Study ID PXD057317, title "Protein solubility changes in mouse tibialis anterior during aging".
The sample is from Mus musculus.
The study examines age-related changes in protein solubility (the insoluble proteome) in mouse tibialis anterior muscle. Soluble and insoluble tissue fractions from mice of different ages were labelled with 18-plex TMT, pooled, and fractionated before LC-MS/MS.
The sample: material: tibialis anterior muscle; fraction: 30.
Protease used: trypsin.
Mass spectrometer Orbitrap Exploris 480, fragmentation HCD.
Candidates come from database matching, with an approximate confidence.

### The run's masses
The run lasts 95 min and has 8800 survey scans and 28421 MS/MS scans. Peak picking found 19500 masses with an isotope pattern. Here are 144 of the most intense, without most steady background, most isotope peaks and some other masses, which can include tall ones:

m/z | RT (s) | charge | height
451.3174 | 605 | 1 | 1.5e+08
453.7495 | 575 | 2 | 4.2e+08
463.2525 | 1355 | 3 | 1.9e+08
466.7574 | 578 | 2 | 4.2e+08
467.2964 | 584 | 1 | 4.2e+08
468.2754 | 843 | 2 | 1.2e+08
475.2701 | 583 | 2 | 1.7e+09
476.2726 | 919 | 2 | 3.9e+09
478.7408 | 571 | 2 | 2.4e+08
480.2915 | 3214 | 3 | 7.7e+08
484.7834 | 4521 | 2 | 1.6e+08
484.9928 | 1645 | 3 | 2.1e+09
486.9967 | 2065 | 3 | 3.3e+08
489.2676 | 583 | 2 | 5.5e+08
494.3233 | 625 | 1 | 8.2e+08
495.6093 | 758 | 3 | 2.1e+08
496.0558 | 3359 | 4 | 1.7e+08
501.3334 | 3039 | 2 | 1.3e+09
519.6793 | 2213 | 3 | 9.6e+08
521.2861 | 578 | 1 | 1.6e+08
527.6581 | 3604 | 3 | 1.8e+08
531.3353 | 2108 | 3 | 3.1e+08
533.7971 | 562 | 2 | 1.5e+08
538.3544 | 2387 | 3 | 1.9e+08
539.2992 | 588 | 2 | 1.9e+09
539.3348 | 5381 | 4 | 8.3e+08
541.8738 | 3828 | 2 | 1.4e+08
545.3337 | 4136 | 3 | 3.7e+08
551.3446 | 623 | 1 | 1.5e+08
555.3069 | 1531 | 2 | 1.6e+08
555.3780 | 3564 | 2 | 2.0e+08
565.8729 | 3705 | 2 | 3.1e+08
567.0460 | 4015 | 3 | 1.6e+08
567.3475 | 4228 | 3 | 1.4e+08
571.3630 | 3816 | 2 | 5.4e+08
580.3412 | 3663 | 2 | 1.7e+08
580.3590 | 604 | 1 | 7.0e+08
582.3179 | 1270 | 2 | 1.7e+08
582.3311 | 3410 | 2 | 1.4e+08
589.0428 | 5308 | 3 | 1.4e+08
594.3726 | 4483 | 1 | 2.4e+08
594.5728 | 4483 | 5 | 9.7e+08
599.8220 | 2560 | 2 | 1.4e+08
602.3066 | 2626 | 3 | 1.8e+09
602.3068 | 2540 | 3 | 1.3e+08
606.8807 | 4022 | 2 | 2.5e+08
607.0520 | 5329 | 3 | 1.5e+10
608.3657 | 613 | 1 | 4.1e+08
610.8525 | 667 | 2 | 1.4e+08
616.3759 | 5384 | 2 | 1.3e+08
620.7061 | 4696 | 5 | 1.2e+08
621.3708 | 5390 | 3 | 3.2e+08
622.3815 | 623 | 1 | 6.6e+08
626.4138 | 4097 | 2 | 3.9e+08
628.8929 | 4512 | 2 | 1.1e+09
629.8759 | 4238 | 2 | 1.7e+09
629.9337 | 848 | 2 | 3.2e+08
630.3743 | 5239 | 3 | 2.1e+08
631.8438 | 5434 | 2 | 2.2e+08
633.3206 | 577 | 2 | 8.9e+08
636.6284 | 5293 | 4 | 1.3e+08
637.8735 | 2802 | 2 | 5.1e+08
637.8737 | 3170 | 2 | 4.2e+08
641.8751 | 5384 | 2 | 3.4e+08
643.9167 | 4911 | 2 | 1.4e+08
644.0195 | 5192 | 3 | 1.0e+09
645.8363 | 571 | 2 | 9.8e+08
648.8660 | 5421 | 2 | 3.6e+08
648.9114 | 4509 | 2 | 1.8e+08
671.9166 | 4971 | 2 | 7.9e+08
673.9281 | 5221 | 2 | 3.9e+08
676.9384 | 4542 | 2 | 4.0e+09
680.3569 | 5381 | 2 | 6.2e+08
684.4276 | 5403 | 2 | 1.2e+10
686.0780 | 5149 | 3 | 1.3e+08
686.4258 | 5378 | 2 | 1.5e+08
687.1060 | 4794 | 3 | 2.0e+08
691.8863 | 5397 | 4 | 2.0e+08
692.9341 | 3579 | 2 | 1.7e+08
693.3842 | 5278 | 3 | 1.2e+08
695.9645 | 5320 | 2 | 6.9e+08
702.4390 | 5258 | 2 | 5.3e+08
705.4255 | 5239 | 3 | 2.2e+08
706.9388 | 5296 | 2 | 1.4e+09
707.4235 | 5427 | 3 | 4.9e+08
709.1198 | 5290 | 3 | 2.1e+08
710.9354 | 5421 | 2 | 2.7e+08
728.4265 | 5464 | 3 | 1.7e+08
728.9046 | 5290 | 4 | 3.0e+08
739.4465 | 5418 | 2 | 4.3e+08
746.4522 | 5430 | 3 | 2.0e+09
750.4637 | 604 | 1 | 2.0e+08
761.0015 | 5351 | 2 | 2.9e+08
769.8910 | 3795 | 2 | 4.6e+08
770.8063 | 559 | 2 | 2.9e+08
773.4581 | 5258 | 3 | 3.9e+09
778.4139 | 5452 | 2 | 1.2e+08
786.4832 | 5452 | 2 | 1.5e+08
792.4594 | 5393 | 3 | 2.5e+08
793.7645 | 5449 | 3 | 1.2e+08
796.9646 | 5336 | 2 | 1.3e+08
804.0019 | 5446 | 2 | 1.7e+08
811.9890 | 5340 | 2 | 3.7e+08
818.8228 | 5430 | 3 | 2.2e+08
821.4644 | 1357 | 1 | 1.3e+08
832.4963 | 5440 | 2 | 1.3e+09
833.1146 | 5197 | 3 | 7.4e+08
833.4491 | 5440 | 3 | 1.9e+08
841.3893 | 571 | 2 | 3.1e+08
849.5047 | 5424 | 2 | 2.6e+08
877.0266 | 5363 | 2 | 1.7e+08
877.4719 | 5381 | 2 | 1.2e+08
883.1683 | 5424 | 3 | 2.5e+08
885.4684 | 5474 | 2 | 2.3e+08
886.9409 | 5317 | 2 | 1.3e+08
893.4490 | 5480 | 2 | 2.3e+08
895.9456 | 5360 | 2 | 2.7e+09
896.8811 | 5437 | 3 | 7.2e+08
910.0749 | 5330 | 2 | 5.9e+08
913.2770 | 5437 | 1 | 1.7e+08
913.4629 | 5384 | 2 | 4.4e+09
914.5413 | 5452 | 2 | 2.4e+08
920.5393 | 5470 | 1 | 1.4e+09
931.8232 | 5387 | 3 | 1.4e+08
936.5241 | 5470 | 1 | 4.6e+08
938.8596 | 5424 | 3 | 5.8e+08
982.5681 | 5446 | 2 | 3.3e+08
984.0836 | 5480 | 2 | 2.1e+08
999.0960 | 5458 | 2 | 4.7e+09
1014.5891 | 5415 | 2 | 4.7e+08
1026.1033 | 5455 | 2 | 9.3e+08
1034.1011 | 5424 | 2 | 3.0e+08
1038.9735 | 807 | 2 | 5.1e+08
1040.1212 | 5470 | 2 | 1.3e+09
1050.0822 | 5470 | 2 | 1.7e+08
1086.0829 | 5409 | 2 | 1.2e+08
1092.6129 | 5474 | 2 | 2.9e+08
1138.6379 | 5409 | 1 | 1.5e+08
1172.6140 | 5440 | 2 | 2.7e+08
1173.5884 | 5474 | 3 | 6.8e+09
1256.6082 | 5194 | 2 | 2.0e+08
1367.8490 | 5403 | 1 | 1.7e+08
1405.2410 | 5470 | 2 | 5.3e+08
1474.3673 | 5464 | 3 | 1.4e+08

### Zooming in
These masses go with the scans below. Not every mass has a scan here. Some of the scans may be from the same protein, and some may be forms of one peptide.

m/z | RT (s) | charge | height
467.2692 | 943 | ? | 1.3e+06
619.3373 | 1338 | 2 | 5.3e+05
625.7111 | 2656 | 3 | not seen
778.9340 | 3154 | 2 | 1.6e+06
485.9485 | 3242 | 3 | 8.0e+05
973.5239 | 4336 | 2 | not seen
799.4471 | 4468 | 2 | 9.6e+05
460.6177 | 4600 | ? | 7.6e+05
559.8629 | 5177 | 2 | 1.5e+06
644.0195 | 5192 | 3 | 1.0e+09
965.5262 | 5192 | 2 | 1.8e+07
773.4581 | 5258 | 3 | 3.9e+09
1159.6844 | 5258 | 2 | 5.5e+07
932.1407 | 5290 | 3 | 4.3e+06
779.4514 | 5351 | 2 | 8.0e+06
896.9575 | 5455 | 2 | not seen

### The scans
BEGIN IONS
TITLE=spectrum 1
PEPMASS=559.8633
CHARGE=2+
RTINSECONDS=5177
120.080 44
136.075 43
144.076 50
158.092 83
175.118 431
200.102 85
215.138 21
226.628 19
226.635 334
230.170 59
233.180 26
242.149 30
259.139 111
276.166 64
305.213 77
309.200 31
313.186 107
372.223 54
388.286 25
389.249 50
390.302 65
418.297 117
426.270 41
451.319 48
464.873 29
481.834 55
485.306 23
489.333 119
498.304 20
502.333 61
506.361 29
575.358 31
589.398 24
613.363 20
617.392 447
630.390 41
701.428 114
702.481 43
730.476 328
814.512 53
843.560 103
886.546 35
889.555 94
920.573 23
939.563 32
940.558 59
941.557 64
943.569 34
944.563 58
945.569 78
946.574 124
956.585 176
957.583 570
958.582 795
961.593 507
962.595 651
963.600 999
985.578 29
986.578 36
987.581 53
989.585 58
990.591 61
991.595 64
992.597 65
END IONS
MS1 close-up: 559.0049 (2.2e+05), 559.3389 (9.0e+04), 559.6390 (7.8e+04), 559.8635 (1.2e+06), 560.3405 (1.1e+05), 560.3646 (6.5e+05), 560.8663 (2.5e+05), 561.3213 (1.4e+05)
Candidate sequences:
- [TMTpro]-LAQLITR	0.45
- [TMTpro]-LAQIITR	0.45
The I/L forms fit the peaks equally well.
From: Myosin-4 (Myh4, Q5SX39) (or a close relative)
Fragment annotation for the leading candidate: 158.092 y1-NH3, 175.118 y1, 259.139 y2-NH3, 276.166 y2, 305.213 tag ion, 313.186 internal AQL, 372.223 y3-NH3, 389.249 y3, 390.302 a1, 418.297 b1, 426.270 internal AQLI, 485.306 y4-NH3, 489.333 b2, 502.333 y4, 589.398 a3, 613.363 y5-NH3, 617.392 b3, 630.390 y5, 701.428 y6, 702.481 a4, 730.476 b4, 843.560 b5

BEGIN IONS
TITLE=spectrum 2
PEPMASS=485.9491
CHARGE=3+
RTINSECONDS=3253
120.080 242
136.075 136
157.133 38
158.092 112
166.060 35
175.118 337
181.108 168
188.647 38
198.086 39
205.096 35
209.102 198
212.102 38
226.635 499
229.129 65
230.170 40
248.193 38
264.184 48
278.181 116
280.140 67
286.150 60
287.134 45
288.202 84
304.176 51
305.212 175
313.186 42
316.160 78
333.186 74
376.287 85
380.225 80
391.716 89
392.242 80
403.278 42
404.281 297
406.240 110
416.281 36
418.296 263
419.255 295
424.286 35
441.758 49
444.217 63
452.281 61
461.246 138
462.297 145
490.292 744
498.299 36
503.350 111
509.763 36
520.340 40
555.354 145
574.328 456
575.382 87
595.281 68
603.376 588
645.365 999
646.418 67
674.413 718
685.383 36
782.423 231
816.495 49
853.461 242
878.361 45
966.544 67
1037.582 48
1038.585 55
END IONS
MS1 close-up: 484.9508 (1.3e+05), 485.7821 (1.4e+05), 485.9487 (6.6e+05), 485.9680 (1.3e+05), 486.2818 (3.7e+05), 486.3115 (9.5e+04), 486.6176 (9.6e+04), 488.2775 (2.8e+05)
Candidate sequences:
- [TMTpro]-NALAHALQSAR	0.99
From: Myosin-4 (Myh4, Q5SX39) (or a close relative)
Fragment annotation: 158.092 y1-NH3, 175.118 y1, 181.108 internal AH-CO, 209.102 internal AH, 229.129 y2-NH3, 280.140 internal AHA, 287.134 internal QSA, 305.212 tag ion, 313.186 internal ALQ, 316.160 y3-NH3, 333.186 y3, 391.716 y7++, 406.240 b5++, 419.255 b1, 441.758 b6++, 444.217 y4-NH3, 461.246 y4, 462.297 a2, 490.292 b2, 498.299 b7++, 574.328 y5, 575.382 a3, 603.376 b3, 645.365 y6, 646.418 a4, 674.413 b4, 782.423 y7, 853.461 y8, 966.544 y9, 1037.582 y10, 1038.585 y10 isotope

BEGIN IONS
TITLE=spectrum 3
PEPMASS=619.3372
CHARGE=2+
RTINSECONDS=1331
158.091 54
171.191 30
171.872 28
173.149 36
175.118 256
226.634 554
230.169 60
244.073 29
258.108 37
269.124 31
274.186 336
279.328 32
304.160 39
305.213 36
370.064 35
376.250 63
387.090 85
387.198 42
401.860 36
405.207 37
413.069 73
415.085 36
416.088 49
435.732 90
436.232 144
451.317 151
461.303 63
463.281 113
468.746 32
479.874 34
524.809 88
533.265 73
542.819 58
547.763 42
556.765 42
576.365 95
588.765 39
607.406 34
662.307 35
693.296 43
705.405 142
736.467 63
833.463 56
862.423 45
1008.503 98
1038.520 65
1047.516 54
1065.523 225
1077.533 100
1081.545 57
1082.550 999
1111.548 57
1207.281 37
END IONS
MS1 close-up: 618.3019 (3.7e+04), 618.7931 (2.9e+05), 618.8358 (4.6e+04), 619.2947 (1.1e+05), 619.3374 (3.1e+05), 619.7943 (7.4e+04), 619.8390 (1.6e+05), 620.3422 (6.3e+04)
Candidate sequences:
- [TMTpro]-ASLEQTER	0.99
From: Myosin-4 (Myh4, Q5SX39)
Fragment annotation: 158.091 y1-NH3, 175.118 y1, 304.160 y2, 305.213 tag ion, 376.250 b1, 387.198 y3-H2O, 405.207 y3, 463.281 b2, 533.265 y4, 576.365 b3, 662.307 y5, 705.405 b4, 833.463 b5, 862.423 y7

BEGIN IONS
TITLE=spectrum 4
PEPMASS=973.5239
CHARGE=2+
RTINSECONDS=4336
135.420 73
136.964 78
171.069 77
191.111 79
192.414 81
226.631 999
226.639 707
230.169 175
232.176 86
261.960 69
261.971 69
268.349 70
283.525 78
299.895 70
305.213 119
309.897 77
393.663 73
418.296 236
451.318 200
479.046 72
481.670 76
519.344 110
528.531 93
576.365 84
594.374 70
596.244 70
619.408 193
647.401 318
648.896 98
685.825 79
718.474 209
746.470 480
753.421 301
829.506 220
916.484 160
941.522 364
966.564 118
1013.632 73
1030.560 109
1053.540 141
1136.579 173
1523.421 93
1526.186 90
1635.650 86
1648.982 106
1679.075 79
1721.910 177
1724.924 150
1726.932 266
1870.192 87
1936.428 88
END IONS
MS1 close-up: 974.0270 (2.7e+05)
Candidate sequences:
- [TMTpro]-LTGAVM[Oxidation]HYGNMK[TMTpro]	0.99
From: Myosin-4 (Myh4, Q5SX39) (or a close relative)
Fragment annotation: 305.213 tag ion, 418.296 b1, 451.318 y1, 519.344 b2, 576.365 b3, 619.408 a4, 647.401 b4, 718.474 a5, 746.470 b5, 753.421 y4, 829.506 b6-CH4SO, 916.484 y5, 941.522 p-CH4SO++, 966.564 b7-CH4SO, 1030.560 b7, 1053.540 y6, 1136.579 y7-CH4SO

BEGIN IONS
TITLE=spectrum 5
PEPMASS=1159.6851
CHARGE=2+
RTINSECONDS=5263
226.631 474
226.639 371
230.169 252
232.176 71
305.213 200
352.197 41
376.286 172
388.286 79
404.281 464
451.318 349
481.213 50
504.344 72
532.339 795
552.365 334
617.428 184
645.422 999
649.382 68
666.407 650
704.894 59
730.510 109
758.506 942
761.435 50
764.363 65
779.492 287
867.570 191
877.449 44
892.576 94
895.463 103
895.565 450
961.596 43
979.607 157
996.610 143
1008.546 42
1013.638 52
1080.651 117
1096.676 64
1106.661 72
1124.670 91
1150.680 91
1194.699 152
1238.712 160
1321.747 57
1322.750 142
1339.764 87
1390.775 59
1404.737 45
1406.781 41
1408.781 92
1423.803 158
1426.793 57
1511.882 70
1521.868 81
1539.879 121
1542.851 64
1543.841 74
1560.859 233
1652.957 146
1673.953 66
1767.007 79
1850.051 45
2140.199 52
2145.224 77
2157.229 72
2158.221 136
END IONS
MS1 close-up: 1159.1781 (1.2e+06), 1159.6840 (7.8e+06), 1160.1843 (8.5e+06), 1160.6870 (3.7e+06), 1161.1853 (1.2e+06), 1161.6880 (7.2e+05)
Candidate sequences:
- [TMTpro]-VQLLHTQNTSLINTK[TMTpro]	0.99
From: Myosin-4 (Myh4, Q5SX39) (or a close relative)
Fragment annotation: 305.213 tag ion, 352.197 internal LHT, 376.286 a1, 404.281 b1, 451.318 y1, 481.213 internal HTQN, 504.344 a2, 532.339 b2, 552.365 y2, 617.428 a3, 645.422 b3, 649.382 y3-NH3, 666.407 y3, 704.894 b10-H2O++, 730.510 a4, 758.506 b4, 761.435 b11-H2O++, 779.492 y4, 867.570 a5, 892.576 y5, 895.565 b5, 961.596 y6-H2O, 979.607 y6, 996.610 b6, 1080.651 y7, 1096.676 a7, 1106.661 b7-H2O, 1124.670 b7, 1150.680 p-H2O++, 1194.699 y8, 1238.712 b8, 1321.747 b9-H2O, 1322.750 y9, 1339.764 b9, 1406.781 y10-NH3, 1408.781 b10-H2O, 1423.803 y10, 1426.793 b10, 1511.882 a11, 1521.868 b11-H2O, 1539.879 b11, 1542.851 y11-H2O, 1543.841 y11-NH3, 1560.859 y11, 1652.957 b12, 1673.953 y12, 1767.007 b13, 1850.051 b14-H2O

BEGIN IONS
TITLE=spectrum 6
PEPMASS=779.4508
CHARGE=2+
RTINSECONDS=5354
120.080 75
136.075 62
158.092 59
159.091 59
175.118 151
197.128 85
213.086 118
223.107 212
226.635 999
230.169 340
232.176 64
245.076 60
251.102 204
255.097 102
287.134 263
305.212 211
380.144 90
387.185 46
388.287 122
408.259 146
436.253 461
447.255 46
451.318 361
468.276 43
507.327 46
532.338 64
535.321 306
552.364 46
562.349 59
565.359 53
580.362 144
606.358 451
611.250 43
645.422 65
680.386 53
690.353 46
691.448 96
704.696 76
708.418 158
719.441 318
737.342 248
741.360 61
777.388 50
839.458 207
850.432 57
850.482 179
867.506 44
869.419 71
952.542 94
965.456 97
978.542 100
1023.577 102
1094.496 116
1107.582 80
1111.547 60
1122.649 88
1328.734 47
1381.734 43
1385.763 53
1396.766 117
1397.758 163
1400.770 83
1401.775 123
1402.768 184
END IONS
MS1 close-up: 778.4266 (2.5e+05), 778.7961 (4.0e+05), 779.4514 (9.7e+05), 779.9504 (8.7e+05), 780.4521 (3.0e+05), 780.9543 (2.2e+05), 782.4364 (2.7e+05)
Candidate sequences:
- [TMTpro]-MVALMQEK[TMTpro]	0.99
From: Myosin-4 (Myh4, Q5SX39) (or a close relative)
Fragment annotation: 305.212 tag ion, 408.259 a1, 436.253 b1, 451.318 y1, 507.327 a2, 535.321 b2, 562.349 y2-H2O, 580.362 y2, 606.358 b3, 691.448 a4, 708.418 y3, 719.441 b4, 839.458 y4, 850.482 b5, 952.542 y5, 978.542 b6, 1023.577 y6, 1107.582 b7, 1122.649 y7

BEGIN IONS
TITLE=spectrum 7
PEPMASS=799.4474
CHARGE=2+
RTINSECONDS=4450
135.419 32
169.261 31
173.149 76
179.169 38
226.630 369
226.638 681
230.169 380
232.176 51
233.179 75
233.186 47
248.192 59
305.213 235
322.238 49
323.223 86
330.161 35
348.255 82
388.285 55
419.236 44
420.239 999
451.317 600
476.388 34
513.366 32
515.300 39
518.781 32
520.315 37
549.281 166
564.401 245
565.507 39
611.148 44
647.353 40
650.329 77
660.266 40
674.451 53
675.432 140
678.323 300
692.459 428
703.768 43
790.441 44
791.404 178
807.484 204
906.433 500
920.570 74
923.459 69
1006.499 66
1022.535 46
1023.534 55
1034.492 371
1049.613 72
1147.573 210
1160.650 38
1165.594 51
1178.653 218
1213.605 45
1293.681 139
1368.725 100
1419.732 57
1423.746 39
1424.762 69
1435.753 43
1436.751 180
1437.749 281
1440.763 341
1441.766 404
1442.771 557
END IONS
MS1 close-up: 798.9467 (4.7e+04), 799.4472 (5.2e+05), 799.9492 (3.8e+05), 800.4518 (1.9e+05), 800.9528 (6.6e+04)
Candidate sequences:
- [TMTpro]-DEEIDQLK[TMTpro]	0.99
From: Myosin-4 (Myh4, Q5SX39) (or a close relative)
Fragment annotation: 305.213 tag ion, 420.239 b1, 451.317 y1, 549.281 b2, 564.401 y2, 650.329 a3, 674.451 y3-H2O, 675.432 y3-NH3, 678.323 b3, 692.459 y3, 790.441 p-H2O++, 791.404 b4, 807.484 y4, 906.433 b5, 920.570 y5, 1006.499 a6, 1034.492 b6, 1049.613 y6, 1147.573 b7, 1160.650 y7-H2O, 1178.653 y7

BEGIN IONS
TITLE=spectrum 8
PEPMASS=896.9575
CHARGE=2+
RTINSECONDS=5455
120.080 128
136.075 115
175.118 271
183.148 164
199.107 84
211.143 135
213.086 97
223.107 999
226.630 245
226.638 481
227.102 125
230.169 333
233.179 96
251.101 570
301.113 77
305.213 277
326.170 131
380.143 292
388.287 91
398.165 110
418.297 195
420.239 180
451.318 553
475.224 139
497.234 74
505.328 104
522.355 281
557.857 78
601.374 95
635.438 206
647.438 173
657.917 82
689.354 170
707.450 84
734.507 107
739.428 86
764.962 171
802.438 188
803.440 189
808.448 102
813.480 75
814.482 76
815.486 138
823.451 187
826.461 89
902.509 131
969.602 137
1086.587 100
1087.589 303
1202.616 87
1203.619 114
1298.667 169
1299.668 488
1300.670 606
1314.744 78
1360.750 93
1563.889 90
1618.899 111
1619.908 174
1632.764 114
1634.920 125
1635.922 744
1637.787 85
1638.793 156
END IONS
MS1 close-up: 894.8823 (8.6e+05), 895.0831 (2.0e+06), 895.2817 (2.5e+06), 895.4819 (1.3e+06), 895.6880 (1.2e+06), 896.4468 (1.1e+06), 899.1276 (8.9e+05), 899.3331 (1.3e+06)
Candidate sequences: no reliable match

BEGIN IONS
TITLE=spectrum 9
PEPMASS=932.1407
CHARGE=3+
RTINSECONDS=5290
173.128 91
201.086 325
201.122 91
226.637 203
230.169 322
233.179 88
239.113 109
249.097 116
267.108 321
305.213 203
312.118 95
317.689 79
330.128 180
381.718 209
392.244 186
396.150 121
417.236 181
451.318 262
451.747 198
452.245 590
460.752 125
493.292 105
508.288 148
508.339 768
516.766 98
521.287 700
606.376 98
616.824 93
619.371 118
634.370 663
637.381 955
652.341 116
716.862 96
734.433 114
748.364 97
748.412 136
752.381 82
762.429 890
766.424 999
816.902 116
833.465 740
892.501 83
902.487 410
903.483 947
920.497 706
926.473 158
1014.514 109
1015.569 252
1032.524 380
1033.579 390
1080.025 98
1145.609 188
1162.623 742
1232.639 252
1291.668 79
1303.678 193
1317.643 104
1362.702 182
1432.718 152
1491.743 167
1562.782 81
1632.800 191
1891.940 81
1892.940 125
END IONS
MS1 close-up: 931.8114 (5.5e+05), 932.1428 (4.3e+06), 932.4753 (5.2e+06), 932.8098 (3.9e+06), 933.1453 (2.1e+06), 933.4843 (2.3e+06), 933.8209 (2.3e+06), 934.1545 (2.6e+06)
Candidate sequences:
- [TMTpro]-SELQASLEEAEASLEHEEGK[TMTpro]	0.99
From: Myosin-4 (Myh4, Q5SX39)
Fragment annotation: 173.128 internal SL-CO, 201.086 internal EA, 201.122 internal SL, 239.113 internal EH-CO, 249.097 internal EH-H2O, 267.108 internal EH, 305.213 tag ion, 312.118 internal EEA-H2O, 330.128 internal EEA, 392.244 b1, 396.150 internal EHE, 451.318 y1, 452.245 y5++, 493.292 a2, 508.339 y2, 516.766 y6++, 521.287 b2, 606.376 a3, 616.824 y8++, 619.371 y3-H2O, 634.370 b3, 637.381 y3, 652.341 y9++, 716.862 y10++, 734.433 a4, 748.412 y4-H2O, 752.381 y11++, 762.429 b4, 766.424 y4, 816.902 y12++, 833.465 b5, 892.501 a6, 902.487 b6-H2O, 903.483 y5, 920.497 b6, 926.473 p-NH3+++, 1014.514 y6-H2O, 1015.569 b7-H2O, 1032.524 y6, 1033.579 b7, 1145.609 y7, 1162.623 b8, 1232.639 y8, 1291.668 b9, 1303.678 y9, 1362.702 b10, 1432.718 y10, 1491.743 b11, 1562.782 b12, 1632.800 y12, 1891.940 b15, 1892.940 b15 isotope

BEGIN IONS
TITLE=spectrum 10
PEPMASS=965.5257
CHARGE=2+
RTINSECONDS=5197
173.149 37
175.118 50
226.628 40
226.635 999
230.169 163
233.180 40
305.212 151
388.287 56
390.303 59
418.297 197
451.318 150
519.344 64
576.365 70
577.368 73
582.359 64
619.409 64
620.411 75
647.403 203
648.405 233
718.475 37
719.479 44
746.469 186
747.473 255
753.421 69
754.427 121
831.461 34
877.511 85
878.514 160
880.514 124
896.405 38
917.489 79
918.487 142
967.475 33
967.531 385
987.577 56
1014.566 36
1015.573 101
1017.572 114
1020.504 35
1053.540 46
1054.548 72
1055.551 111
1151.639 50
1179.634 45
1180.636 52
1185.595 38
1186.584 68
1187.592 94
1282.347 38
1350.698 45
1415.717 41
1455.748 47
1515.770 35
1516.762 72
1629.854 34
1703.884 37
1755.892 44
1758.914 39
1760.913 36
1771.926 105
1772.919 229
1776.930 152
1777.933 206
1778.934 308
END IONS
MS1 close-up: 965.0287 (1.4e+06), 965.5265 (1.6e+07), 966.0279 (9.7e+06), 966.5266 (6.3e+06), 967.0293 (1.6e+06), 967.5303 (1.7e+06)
Against scan 4, the neutral mass is about 16.00 Da lighter. The peaks in common include scan 4's b1, b2, b3, b4, b5, y1, y4 and y6. Moved by the same mass: scan 4's b7 to 1014.566.
Candidate sequences:
- [TMTpro]-LTGAVMHYGNMK[TMTpro]	0.99
From: Myosin-4 (Myh4, Q5SX39) (or a close relative)
Fragment annotation: 305.212 tag ion, 390.303 a1, 418.297 b1, 451.318 y1, 519.344 b2, 576.365 b3, 582.359 y2, 619.409 a4, 647.403 b4, 718.475 a5, 746.469 b5, 753.421 y4, 877.511 b6, 1014.566 b7, 1053.540 y6

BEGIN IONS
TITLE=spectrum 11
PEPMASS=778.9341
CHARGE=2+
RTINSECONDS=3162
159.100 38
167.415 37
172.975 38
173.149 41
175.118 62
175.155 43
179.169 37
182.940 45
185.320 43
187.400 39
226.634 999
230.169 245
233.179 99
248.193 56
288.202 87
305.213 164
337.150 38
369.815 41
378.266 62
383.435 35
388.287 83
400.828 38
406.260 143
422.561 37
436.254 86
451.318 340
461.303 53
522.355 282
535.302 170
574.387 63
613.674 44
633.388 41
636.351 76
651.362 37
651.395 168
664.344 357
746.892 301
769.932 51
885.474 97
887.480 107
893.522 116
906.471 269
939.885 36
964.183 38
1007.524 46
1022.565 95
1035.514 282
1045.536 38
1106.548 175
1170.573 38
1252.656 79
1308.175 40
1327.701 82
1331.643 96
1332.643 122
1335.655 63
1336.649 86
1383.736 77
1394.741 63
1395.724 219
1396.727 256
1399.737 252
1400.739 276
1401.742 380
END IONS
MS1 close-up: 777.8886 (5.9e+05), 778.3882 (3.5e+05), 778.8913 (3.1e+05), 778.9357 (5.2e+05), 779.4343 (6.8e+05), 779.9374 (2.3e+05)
Candidate sequences:
- [TMTpro]-TEELEEAK[TMTpro]	0.99
From: Myosin-4 (Myh4, Q5SX39) (or a close relative)
Fragment annotation: 305.213 tag ion, 378.266 a1, 406.260 b1, 451.318 y1, 522.355 y2, 535.302 b2, 633.388 y3-H2O, 636.351 a3, 651.395 y3, 664.344 b3, 769.932 p-H2O++, 893.522 y5, 906.471 b5, 1007.524 a6, 1022.565 y6, 1035.514 b6, 1106.548 b7

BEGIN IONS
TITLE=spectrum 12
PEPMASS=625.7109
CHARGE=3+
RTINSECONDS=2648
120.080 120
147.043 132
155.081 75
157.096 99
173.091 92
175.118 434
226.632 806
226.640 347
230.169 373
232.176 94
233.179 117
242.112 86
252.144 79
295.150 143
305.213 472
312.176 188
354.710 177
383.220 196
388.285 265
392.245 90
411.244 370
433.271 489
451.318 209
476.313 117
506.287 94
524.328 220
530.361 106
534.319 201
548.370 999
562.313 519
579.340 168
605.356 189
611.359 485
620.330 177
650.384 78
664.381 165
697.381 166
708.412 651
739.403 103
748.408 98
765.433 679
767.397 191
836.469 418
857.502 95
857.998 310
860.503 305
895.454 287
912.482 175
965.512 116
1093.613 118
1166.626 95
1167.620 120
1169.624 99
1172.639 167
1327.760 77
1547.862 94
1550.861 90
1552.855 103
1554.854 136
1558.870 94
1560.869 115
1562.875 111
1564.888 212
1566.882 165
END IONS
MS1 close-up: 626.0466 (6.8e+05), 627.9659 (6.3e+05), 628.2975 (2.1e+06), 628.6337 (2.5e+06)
Candidate sequences:
- [TMTpro]-SNNFQK[TMTpro]PK[TMTpro]	0.99
From: Myosin-4 (Myh4, Q5SX39) (or a close relative)
Fragment annotation: 120.080 imm F, 305.213 tag ion, 392.245 b1, 451.318 y1, 506.287 b2, 530.361 y2-H2O, 548.370 y2, 620.330 b3, 664.381 b6++, 739.403 a4, 767.397 b4, 895.454 b5, 1327.760 b6

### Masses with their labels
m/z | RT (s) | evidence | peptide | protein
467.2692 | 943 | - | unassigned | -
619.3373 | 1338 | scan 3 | [TMTpro]-ASLEQTER | Myh4
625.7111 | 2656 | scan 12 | [TMTpro]-SNNFQK[TMTpro]PK[TMTpro] | Myh4 (or a close relative)
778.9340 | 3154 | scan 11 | [TMTpro]-TEELEEAK[TMTpro] | Myh4 (or a close relative)
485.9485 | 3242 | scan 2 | [TMTpro]-NALAHALQSAR | Myh4 (or a close relative)
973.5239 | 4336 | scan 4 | [TMTpro]-LTGAVM[Oxidation]HYGNMK[TMTpro] | Myh4 (or a close relative)
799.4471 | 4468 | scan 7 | [TMTpro]-DEEIDQLK[TMTpro] | Myh4 (or a close relative)
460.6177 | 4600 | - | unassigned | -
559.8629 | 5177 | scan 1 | [TMTpro]-LAQLITR (I or L uncertain) | Myh4 (or a close relative)
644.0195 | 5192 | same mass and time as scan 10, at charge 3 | [TMTpro]-LTGAVMHYGNMK[TMTpro] | Myh4 (or a close relative)
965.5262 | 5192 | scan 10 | [TMTpro]-LTGAVMHYGNMK[TMTpro] | Myh4 (or a close relative)
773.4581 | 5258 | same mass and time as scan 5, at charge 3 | [TMTpro]-VQLLHTQNTSLINTK[TMTpro] | Myh4 (or a close relative)
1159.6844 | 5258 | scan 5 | [TMTpro]-VQLLHTQNTSLINTK[TMTpro] | Myh4 (or a close relative)
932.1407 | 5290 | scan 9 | [TMTpro]-SELQASLEEAEASLEHEEGK[TMTpro] | Myh4
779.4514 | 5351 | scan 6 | [TMTpro]-MVALMQEK[TMTpro] | Myh4 (or a close relative)
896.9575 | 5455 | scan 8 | unassigned | -

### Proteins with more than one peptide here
- Scans 1, 2, 3, 4, 5, 6, 7, 9, 10, 11 and 12: 10 peptides of Myosin-4 (Myh4, Q5SX39). These scans cover residues 355-366, 563-570, 785-791, 881-888, 1331-1341, 1387-1394, 1542-1561, 1584-1591, 1694-1701 and 1717-1731 of its 1939 residues. 8 of the peptides could also come from a close relative.